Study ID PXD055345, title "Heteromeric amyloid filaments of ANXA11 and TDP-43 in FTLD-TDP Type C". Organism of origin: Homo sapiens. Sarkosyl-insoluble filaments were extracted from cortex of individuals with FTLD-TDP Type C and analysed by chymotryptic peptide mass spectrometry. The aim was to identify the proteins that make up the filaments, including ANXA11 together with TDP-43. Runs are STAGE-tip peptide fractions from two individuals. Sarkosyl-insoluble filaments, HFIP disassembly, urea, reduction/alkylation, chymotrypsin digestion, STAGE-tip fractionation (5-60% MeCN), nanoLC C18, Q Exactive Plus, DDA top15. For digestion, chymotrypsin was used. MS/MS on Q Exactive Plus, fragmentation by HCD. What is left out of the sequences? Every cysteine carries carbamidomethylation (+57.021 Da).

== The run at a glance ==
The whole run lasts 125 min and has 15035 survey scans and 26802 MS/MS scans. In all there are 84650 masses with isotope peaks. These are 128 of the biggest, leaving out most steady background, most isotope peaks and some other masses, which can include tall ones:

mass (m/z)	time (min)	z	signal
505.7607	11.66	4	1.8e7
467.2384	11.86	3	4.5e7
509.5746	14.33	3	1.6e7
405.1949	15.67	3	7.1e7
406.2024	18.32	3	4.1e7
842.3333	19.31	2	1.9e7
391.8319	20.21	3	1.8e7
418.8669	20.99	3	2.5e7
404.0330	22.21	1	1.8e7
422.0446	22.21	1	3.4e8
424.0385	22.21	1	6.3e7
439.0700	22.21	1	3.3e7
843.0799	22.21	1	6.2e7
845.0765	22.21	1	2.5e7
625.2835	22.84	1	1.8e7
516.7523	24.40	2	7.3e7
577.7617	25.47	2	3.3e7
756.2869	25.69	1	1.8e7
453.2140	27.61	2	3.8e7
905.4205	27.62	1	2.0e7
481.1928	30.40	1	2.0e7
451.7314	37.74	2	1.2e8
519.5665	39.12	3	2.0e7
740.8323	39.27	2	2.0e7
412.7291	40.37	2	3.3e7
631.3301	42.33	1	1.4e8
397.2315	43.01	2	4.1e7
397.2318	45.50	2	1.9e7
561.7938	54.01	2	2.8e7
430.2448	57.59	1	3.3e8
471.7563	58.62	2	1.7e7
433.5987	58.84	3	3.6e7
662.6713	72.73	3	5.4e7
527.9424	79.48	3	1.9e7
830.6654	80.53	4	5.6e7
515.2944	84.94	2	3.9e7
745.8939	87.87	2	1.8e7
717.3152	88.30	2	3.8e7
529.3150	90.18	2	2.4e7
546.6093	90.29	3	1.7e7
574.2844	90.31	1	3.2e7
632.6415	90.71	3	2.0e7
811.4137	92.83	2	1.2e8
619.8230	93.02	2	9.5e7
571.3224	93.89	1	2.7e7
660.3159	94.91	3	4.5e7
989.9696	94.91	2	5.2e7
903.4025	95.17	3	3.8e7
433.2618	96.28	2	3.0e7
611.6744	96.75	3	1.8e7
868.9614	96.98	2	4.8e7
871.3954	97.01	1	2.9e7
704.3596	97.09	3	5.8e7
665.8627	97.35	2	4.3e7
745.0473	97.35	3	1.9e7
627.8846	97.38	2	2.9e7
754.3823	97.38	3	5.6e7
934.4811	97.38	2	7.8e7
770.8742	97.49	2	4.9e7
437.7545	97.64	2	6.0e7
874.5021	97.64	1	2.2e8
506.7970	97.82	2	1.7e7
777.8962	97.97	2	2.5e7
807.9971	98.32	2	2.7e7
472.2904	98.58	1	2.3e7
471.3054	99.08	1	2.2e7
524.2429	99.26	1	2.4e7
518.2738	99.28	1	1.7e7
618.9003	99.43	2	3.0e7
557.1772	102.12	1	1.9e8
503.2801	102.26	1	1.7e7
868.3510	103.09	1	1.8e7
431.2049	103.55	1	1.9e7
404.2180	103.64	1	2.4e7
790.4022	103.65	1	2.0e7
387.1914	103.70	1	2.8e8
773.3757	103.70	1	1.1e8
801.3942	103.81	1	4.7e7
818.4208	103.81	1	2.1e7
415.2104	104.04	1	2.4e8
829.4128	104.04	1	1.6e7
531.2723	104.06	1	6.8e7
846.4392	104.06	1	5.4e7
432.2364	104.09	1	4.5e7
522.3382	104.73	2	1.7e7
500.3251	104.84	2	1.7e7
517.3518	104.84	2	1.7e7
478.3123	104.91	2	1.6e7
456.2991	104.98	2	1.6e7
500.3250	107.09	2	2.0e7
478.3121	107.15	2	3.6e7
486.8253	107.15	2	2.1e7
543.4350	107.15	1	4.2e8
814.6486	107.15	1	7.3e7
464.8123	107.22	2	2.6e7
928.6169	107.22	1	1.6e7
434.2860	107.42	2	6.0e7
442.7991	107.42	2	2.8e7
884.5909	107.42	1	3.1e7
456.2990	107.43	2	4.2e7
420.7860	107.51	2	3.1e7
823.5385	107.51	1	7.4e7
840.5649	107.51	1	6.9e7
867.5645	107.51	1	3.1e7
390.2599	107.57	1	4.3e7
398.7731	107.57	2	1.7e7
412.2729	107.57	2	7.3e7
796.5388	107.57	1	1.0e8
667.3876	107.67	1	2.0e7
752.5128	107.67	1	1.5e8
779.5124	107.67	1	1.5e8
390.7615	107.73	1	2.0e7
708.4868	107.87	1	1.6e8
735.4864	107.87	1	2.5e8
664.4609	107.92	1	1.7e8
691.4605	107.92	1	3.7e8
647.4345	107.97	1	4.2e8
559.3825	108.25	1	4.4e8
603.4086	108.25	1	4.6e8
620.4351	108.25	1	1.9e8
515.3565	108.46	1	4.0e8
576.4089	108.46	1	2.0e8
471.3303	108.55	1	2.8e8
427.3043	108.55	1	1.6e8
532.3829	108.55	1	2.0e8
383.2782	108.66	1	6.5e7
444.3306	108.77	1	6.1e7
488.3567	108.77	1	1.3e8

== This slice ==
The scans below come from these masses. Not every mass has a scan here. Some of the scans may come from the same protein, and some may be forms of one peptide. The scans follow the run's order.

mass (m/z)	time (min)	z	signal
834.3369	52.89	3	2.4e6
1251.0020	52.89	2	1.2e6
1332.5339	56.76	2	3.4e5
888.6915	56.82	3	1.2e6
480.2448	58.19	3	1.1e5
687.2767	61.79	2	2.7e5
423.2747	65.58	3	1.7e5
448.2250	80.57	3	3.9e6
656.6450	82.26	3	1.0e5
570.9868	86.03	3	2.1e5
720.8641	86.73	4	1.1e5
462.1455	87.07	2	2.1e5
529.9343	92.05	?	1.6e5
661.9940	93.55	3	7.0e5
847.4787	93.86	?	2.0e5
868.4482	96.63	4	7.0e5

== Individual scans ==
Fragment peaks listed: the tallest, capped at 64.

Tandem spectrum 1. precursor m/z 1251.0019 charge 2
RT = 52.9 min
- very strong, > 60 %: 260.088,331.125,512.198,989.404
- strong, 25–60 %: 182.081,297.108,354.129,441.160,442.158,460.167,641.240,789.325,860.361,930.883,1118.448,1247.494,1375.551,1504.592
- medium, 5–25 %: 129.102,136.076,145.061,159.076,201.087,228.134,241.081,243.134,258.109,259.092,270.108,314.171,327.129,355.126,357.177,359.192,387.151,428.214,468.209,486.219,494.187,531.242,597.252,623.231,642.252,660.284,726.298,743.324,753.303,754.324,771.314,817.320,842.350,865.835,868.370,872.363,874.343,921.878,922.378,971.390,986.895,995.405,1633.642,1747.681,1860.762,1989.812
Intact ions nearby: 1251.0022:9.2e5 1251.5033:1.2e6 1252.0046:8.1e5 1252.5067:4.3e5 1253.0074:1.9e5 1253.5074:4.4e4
Sequence: KTEGDEEAEEEQEENLEASGDY
Confidence in the match: very strong, 99%
Alternative assignments: n/a
Annotation:
260.088: internal SGD
512.198: y5+
331.125: internal ASGD
989.404: b9+
441.160: y4+
297.108: y2+
860.361: b8+
1118.448: b10+
930.883: b16++
182.081: y1+
1247.494: b11+
789.325: b7+
641.240: y6+
1375.551: b12+
1504.592: b13+
354.129: y3+
1633.642: b14+
357.177: internal ENL
660.284: b6+
531.242: b5+
494.187: y5-H2O+
922.378: b16-NH3++
874.343: b15++
754.324: y7+
228.134: internal NL
159.076: internal AS
259.092: internal EE
1860.762: b16+
1989.812: b17+
136.076: Y immonium
241.081: internal EE-H2O
201.087: internal EA
243.134: internal LE
986.895: b17-NH3++
865.835: b15-NH3++
387.151: internal EEQ
971.390: b9-H2O+
145.061: internal SG
314.171: internal LEA
428.214: internal NLEA
817.320: b14++
258.109: internal EQ
1747.681: b15+
623.231: y6-H2O+
842.350: b8-H2O+
868.370: y8+
921.878: b16-H2O++
771.314: b7-H2O+
359.192: b3+
486.219: internal EENL
995.405: b17++

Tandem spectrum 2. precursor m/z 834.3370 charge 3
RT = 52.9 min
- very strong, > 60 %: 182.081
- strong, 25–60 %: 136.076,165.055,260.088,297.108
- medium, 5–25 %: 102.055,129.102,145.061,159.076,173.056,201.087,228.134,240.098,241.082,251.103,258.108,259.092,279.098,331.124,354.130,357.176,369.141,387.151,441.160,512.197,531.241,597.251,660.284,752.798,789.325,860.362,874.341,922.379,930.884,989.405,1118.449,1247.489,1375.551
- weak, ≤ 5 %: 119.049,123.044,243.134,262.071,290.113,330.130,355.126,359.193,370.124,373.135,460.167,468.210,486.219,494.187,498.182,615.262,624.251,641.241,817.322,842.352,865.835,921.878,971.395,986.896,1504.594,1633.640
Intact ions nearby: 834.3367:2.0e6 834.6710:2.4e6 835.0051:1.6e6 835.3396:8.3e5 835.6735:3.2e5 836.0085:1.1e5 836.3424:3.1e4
The same neutral mass as scan 1, in a different charge state and at about the same time. Recurring here: that scan's b15++, b16++, y1+, y2+, y3+, y4+, y5+ and y6+.
Sequence: KTEGDEEAEEEQEENLEASGDY
Confidence in the match: very strong, 99%
Alternative assignments: n/a
Annotation:
182.081: y1+
136.076: Y immonium
260.088: internal SGD
297.108: y2+
989.405: b9+
930.884: b16++
860.362: b8+
102.055: E immonium
789.325: b7+
331.124: internal ASGD
1118.449: b10+
441.160: y4+
259.092: internal EE
1247.489: b11+
241.082: internal EE-H2O
145.061: internal SG
512.197: y5+
258.108: internal EQ
660.284: b6+
354.130: y3+
201.087: internal EA
752.798: b13++
1375.551: b12+
228.134: internal NL
874.341: b15++
357.176: internal ENL
922.379: b16-NH3++
240.098: internal EQ-H2O
369.141: internal EEQ-H2O
531.241: b5+
387.151: internal EEQ
173.056: internal GD
279.098: y2-H2O+
159.076: internal AS
1504.594: b13+
243.134: internal LE
355.126: internal EEN-H2O
817.322: b14++
373.135: internal EEN
624.251: b11++
486.219: internal EENL
865.835: b15-NH3++
921.878: b16-H2O++
359.193: b3+
641.241: y6+
971.395: b9-H2O+
330.130: internal EEA
1633.640: b14+
494.187: y5-H2O+
842.352: b8-H2O+
986.896: b17-NH3++

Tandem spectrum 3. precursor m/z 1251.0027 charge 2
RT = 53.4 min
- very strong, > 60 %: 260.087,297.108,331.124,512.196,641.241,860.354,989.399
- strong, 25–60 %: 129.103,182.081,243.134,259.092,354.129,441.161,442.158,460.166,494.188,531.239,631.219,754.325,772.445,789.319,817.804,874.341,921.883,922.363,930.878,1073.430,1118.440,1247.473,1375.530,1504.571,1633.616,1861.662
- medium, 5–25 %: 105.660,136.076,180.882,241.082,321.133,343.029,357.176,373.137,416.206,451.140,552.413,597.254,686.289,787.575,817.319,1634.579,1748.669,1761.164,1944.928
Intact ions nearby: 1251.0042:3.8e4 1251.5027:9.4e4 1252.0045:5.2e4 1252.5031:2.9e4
The same precursor as scan 1. Shared peaks include that scan's b16++, y1+, y2+, y3+, y4+, y5+, y6+ and y7+.
Sequence: KTEGDEEAEEEQEENLEASGDY
Confidence in the match: very strong, 99%
Alternative assignments: n/a
Annotation:
331.124: internal ASGD
512.196: y5+
260.087: internal SGD
989.399: b9+
297.108: y2+
860.354: b8+
641.241: y6+
441.161: y4+
1247.473: b11+
789.319: b7+
1375.530: b12+
1118.440: b10+
930.878: b16++
182.081: y1+
1504.571: b13+
354.129: y3+
874.341: b15++
531.239: b5+
494.188: y5-H2O+
754.325: y7+
922.363: b16-NH3++
1633.616: b14+
259.092: internal EE
921.883: b16-H2O++
243.134: internal LE
817.319: b14++
357.176: internal ENL
241.082: internal EE-H2O
136.076: Y immonium
416.206: b4+

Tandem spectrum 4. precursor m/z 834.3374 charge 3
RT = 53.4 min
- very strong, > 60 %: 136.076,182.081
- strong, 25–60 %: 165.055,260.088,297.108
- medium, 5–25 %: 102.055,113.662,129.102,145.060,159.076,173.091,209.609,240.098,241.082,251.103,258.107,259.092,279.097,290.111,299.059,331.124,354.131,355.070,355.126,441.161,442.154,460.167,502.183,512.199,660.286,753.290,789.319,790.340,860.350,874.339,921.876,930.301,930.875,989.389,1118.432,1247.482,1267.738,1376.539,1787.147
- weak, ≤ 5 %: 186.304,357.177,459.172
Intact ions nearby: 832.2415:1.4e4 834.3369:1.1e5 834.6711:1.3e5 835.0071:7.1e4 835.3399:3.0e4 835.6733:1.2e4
The same neutral mass as scan 3, at another charge and at about the same time. The peaks in common include scan 3's b11+, b15++, b16++, y1+, y2+, y3+, y4+ and y5+.
Sequence: KTEGDEEAEEEQEENLEASGDY
Confidence in the match: very strong, 99%
Alternative assignments: n/a
Annotation:
182.081: y1+
136.076: Y immonium
260.088: internal SGD
297.108: y2+
102.055: E immonium
789.319: b7+
930.875: b16++
989.389: b9+
860.350: b8+
1118.432: b10+
1247.482: b11+
241.082: internal EE-H2O
145.060: internal SG
331.124: internal ASGD
258.107: internal EQ
874.339: b15++
259.092: internal EE
441.161: y4+
354.131: y3+
240.098: internal EQ-H2O
512.199: y5+
159.076: internal AS
279.097: y2-H2O+
921.876: b16-H2O++
660.286: b6+
357.177: internal ENL
459.172: internal EEAE

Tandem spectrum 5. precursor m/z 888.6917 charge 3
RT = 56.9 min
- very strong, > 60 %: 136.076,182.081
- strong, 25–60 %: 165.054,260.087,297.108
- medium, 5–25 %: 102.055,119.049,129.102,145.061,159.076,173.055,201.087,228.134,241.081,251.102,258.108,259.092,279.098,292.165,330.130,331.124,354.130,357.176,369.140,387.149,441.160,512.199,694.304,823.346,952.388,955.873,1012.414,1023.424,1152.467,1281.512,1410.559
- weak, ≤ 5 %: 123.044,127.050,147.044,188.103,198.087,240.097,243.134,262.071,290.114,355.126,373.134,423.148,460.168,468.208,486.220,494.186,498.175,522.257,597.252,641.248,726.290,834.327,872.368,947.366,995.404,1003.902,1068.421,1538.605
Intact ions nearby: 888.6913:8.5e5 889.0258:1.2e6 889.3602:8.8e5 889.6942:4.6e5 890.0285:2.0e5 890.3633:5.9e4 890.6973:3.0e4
Compared with scan 3, the neutral mass is about 163.06 Da heavier. Shared peaks include scan 3's y1+, y2+, y3+, y4+ and y5+. Moved by the same mass: that scan's b5+ to 694.304 (b6+ here), b7+ to 952.388 (b8+ here), b8+ to 1023.424 (b9+ here), b9+ to 1152.467 (b10+ here), b10+ to 1281.512 (b11+ here).
Sequence: YKTEGDEEAEEEQEENLEASGDY
Confidence in the match: very strong, 99%
Alternative assignments: n/a
Annotation:
182.081: y1+
136.076: Y immonium
260.087: internal SGD
297.108: y2+
331.124: internal ASGD
441.160: y4+
102.055: E immonium
1152.467: b10+
1023.424: b9+
145.061: internal SG
952.388: b8+
259.092: internal EE
241.081: internal EE-H2O
512.199: y5+
292.165: b2+
1281.512: b11+
955.873: b16++
201.087: internal EA
1012.414: b17++
354.130: y3+
159.076: internal AS
369.140: internal EEQ-H2O
1410.559: b12+
173.055: internal GD
279.098: y2-H2O+
357.176: internal ENL
387.149: internal EEQ
258.108: internal EQ
228.134: internal NL
823.346: b7+
694.304: b6+
330.130: internal EEA
947.366: b16-NH3++
1538.605: b13+
355.126: internal EEN-H2O
373.134: internal EEN
423.148: y4-H2O+
240.097: internal EQ-H2O
1003.902: b17-NH3++
494.186: y5-H2O+
522.257: b4+
188.103: b3-H2O++
834.327: b14++
243.134: internal LE
486.220: internal EENL
1068.421: b18-NH3++
127.050: internal SG-H2O

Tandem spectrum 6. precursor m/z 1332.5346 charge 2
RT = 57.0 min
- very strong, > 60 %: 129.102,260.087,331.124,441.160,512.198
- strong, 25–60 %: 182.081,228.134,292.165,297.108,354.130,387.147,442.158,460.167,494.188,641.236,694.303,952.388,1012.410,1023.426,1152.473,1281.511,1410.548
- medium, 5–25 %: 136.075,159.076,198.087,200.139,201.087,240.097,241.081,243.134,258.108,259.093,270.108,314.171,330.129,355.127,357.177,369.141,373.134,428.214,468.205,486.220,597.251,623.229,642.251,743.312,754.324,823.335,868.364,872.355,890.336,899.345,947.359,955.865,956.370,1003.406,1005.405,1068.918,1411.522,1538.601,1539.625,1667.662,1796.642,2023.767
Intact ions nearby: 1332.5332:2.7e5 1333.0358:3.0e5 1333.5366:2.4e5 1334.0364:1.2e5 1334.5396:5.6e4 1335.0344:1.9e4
The same neutral mass as scan 5, at another charge and at about the same time. Recurring here: that scan's b13+, b16++, b17++, y1+, y2+, y3+, y4+ and y5+.
Sequence: YKTEGDEEAEEEQEENLEASGDY
Confidence in the match: very strong, 99%
Alternative assignments: n/a
Annotation:
260.087: internal SGD
331.124: internal ASGD
512.198: y5+
441.160: y4+
182.081: y1+
297.108: y2+
1152.473: b10+
641.236: y6+
1023.426: b9+
952.388: b8+
1281.511: b11+
494.188: y5-H2O+
1410.548: b12+
292.165: b2+
1012.410: b17++
354.130: y3+
694.303: b6+
228.134: internal NL
136.075: Y immonium
1538.601: b13+
159.076: internal AS
259.093: internal EE
1667.662: b14+
754.324: y7+
956.370: b16++ iso1
357.177: internal ENL
201.087: internal EA
823.335: b7+
373.134: internal EEN
355.127: internal EEN-H2O
623.229: y6-H2O+
868.364: y8+
314.171: internal LEA
330.129: internal EEA
240.097: internal EQ-H2O
428.214: internal NLEA
241.081: internal EE-H2O
200.139: internal NL-CO
258.108: internal EQ
955.865: b16++
243.134: internal LE
486.220: internal EENL
1005.405: b9-H2O+
1003.406: b17-H2O++
947.359: b16-NH3++
890.336: b15-NH3++

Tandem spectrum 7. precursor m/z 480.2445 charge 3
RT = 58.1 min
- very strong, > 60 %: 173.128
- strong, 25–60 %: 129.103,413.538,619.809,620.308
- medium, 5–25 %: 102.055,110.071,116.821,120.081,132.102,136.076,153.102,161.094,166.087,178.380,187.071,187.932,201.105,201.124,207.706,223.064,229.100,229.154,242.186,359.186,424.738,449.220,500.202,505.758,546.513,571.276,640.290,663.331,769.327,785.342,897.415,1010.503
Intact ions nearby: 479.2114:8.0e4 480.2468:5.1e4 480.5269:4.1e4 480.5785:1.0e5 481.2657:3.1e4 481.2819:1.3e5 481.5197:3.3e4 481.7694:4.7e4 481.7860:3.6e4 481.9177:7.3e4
Sequence: TVPMLKEACRAY
Confidence in the match: very strong, 99%
Alternative assignments: n/a
Annotation:
173.128: a2+
620.308: b11-H2O++
619.809: y10++
413.538: y10+++
571.276: y9++
229.100: internal PM
769.327: y6+
201.105: internal PM-CO
136.076: Y immonium
897.415: y7+
201.124: b2+
102.055: E immonium
640.290: y5+
1010.503: y8+
242.186: internal LK
505.758: y8++
449.220: y7++

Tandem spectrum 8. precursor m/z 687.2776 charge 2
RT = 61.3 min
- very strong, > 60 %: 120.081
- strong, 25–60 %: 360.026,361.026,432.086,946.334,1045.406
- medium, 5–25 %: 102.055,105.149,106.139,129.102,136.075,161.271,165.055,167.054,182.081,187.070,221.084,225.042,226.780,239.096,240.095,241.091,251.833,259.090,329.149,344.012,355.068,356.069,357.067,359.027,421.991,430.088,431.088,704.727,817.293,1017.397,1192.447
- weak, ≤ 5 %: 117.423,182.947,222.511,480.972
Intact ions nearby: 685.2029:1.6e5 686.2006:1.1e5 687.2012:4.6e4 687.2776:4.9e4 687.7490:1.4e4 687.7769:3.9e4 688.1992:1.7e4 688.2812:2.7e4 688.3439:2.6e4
Sequence: DADRDEDEVFY
Confidence in the match: very strong, 99%
Alternative assignments: n/a
Annotation:
120.081: F immonium
946.334: b8+
1045.406: b9+
182.081: y1+
136.075: Y immonium
329.149: y2+
817.293: b7+
102.055: E immonium
187.070: b2+

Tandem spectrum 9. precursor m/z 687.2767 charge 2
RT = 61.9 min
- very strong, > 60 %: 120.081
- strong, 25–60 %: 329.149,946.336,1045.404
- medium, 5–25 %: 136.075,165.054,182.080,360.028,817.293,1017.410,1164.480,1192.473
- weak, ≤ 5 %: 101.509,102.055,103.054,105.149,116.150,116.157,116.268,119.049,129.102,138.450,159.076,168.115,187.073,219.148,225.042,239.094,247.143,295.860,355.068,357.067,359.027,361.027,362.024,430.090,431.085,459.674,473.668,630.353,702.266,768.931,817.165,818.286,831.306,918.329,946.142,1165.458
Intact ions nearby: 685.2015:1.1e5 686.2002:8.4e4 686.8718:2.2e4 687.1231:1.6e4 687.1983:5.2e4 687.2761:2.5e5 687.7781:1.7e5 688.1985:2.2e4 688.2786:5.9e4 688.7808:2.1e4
The same precursor as scan 8. Recurring here: that scan's b2+, b7+, b8+, b9+, y1+ and y2+.
Sequence: DADRDEDEVFY
Confidence in the match: very strong, 99%
Alternative assignments: n/a
Annotation:
120.081: F immonium
946.336: b8+
1045.404: b9+
329.149: y2+
182.080: y1+
817.293: b7+
1192.473: b10+
136.075: Y immonium
1017.410: a9+
1164.480: a10+
702.266: b6+
219.148: internal VF-CO
473.668: b8++
102.055: E immonium
247.143: internal VF
159.076: a2+
187.073: b2+

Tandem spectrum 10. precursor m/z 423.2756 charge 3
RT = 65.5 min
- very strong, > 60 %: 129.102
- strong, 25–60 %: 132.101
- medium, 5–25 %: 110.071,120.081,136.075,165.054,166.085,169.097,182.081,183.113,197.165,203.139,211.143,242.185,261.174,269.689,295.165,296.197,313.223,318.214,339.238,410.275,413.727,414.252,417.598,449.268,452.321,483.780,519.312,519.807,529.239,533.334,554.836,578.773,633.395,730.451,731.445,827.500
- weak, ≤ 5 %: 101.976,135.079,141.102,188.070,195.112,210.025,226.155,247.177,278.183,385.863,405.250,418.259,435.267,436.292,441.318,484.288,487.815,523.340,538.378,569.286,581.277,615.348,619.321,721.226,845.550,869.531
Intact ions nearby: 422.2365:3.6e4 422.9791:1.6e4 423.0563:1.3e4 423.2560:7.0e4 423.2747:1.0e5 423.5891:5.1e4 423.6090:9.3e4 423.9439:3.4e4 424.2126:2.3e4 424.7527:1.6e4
Sequence: KALKPPPIKLY
Confidence in the match: very strong, 99%
Alternative assignments: n/a
Annotation:
136.075: Y immonium
414.252: y7++
730.451: y6+
261.174: b5-NH3++
182.081: y1+
633.395: y5+
827.500: y7+
417.598: precursor-NH3+++
269.689: b5++
339.238: internal LKP
452.321: internal PIKL
519.312: y4-NH3+
313.223: b3+
296.197: b3-NH3+
183.113: b2-NH3+
318.214: b6++
410.275: internal ALKP
295.165: y2+
436.292: internal LKPP
441.318: b4+
845.550: b8+
405.250: y3-H2O+

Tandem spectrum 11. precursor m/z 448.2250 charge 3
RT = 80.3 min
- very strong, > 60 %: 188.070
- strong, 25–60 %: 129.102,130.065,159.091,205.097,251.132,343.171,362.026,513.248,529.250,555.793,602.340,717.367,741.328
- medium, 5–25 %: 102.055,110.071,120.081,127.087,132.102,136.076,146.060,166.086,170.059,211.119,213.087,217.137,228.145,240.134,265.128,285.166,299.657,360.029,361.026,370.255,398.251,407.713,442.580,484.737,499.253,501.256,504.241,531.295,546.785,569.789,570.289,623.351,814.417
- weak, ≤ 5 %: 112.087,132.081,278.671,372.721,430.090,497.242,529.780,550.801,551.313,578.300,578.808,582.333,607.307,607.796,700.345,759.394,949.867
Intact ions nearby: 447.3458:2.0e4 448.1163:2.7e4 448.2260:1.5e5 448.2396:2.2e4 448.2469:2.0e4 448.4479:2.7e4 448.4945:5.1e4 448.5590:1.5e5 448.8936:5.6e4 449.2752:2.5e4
Sequence: no peptide assigned

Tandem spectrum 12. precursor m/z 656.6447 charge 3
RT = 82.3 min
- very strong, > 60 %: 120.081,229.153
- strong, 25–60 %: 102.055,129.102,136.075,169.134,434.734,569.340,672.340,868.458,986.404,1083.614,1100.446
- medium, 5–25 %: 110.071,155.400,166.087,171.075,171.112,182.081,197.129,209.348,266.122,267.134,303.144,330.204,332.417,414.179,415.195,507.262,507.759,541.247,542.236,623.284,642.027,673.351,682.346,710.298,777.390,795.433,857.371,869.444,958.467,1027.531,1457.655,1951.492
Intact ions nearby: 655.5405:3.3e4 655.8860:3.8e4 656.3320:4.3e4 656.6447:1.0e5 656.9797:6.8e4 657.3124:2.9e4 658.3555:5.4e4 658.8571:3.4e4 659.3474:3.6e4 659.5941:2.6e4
Sequence: TYRSDSFENPVLQQHF
Confidence in the match: very strong, 99%
Alternative assignments: n/a
Annotation:
120.081: F immonium
672.340: y5+
136.075: Y immonium
1100.446: b9+
102.055: E immonium
868.458: y7+
986.404: b8+
434.734: y7++
542.236: y4-NH3+
857.371: b7+
110.071: H immonium
710.298: b6+
303.144: y2+
414.179: y3-NH3+
166.087: y1+
623.284: b5+
507.262: internal LQQH
266.122: internal QH
541.247: y4-H2O+

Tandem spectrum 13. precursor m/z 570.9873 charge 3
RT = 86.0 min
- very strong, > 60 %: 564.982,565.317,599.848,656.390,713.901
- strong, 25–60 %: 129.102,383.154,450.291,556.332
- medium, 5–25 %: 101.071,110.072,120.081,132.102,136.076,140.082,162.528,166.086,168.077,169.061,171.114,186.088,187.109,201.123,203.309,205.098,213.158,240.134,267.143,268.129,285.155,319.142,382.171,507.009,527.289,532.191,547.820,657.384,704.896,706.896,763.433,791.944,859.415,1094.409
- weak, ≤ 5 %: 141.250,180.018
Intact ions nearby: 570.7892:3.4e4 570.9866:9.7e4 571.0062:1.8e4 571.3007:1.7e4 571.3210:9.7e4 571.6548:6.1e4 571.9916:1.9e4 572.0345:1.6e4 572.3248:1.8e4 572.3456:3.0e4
Sequence: QGVDLSPDITRQRIL
Confidence in the match: very strong, 99%
Alternative assignments: n/a
Annotation:
565.317: precursor-NH3+++
599.848: y10++
564.982: precursor-H2O+++
713.901: y12++
656.390: y11++
556.332: y9++
450.291: y7++
383.154: b4-NH3+
763.433: y13++
201.123: internal LS
168.077: b2-H2O+
791.944: y14++
268.129: b3-NH3+
101.071: a1+
382.171: b4-H2O+
547.820: y9-NH3++
186.088: b2+
169.061: b2-NH3+
285.155: b3+
704.896: y12-H2O++
267.143: b3-H2O+
132.102: y1+

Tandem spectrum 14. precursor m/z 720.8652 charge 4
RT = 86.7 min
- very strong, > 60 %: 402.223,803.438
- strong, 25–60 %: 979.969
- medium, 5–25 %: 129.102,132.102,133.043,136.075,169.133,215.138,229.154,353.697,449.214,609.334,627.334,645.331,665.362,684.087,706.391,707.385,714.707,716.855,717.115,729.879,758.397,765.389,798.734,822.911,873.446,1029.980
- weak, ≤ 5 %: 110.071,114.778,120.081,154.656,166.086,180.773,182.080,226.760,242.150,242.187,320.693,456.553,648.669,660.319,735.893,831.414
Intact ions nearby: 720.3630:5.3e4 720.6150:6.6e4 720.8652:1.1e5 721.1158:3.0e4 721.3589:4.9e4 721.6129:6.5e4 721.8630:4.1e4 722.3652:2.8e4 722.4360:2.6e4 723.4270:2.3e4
Sequence: EYRPVIDKTLNEADCATVPPAIRSY isolated at M+2
Confidence in the match: strong, 90%
Alternative assignments: n/a
Annotation:
803.438: y7+
402.223: y7++
979.969: b17-H2O++
706.391: y6+
822.911: b14++
353.697: y6++
449.214: b3+
136.075: Y immonium
729.879: b12++
609.334: y5+
665.362: b11++
133.043: C(cam) immonium
645.331: b5+
1029.980: b18-NH3++
215.138: internal TL
873.446: b7+
182.080: y1+

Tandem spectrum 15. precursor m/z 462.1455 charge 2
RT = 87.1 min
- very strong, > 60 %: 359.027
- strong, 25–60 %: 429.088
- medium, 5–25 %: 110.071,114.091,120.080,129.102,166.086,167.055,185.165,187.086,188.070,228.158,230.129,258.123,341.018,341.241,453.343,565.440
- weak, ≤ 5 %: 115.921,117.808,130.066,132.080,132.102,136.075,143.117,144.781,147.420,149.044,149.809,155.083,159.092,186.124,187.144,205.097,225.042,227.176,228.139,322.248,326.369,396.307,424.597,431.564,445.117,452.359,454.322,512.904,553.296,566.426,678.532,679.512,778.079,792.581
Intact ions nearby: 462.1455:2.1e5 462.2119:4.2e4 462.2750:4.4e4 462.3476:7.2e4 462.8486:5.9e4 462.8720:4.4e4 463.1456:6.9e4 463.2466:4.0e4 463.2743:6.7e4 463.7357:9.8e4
Sequence: unknown

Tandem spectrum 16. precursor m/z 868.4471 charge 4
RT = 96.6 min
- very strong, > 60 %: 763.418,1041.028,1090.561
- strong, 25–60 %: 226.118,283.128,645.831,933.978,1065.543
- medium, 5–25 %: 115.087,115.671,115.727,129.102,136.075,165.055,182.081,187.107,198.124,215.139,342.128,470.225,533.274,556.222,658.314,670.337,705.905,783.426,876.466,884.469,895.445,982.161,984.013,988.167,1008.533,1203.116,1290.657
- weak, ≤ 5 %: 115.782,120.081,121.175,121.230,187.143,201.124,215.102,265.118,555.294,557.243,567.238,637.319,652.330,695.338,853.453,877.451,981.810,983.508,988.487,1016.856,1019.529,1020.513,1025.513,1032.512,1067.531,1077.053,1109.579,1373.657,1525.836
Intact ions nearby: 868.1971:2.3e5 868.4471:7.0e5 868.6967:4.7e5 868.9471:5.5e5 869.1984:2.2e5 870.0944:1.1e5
Sequence: SVAERDLGVTRLLDPEDVDVPQPDEKSIITY isolated at M+1
Confidence in the match: very strong, 99%
Alternative assignments: n/a
Annotation:
1041.028: b19++
763.418: b14++
1090.561: b20++
226.118: internal PQ
283.128: y2+
933.978: b17++
1065.543: y9+
645.831: y11++
182.081: y1+
1290.657: y11+
705.905: b13++
1203.116: b22++
215.139: internal IT
136.075: Y immonium
198.124: internal PQ-CO
876.466: b16++
342.128: internal DPE
470.225: internal PDEK
556.222: internal PEDVD
658.314: b6+
670.337: internal PDEKSI
533.274: y9++
187.107: b2+
984.013: b18++ iso1
695.338: internal PQPDEK
1525.836: b14+
187.143: internal IT-CO
215.102: internal DV
983.508: b18++
637.319: y11-NH3++
567.238: internal PQPDE
1032.512: b19-NH3++
265.118: y2-H2O+
201.124: internal VT

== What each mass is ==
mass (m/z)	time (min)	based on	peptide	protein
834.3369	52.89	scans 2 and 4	KTEGDEEAEEEQEENLEASGDY	XRCC6
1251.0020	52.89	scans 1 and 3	KTEGDEEAEEEQEENLEASGDY	XRCC6
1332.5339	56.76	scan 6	YKTEGDEEAEEEQEENLEASGDY	XRCC6
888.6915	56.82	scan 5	YKTEGDEEAEEEQEENLEASGDY	XRCC6
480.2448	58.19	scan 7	TVPMLKEACRAY	XRCC6
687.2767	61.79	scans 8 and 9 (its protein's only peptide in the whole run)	DADRDEDEVFY	AK5 (rests on one peptide)
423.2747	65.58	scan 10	KALKPPPIKLY	XRCC6
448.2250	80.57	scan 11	unknown	-
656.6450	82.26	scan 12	TYRSDSFENPVLQQHF	XRCC6
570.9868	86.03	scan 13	QGVDLSPDITRQRIL	EPM2AIP1
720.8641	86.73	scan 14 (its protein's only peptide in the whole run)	EYRPVIDKTLNEADCATVPPAIRSY isolated at M+2	SDHA (rests on one peptide)
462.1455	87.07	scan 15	unknown	-
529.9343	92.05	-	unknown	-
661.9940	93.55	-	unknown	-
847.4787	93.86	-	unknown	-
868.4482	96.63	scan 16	SVAERDLGVTRLLDPEDVDVPQPDEKSIITY isolated at M+1	PLEC

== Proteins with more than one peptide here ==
- Scans 1, 2, 3, 4, 5, 6, 7, 10 and 12: 5 peptides of X-ray repair cross-complementing protein 6 (XRCC6, P12956). These scans cover residues 8-30, 279-289, 472-487 and 577-588 of its 609 residues.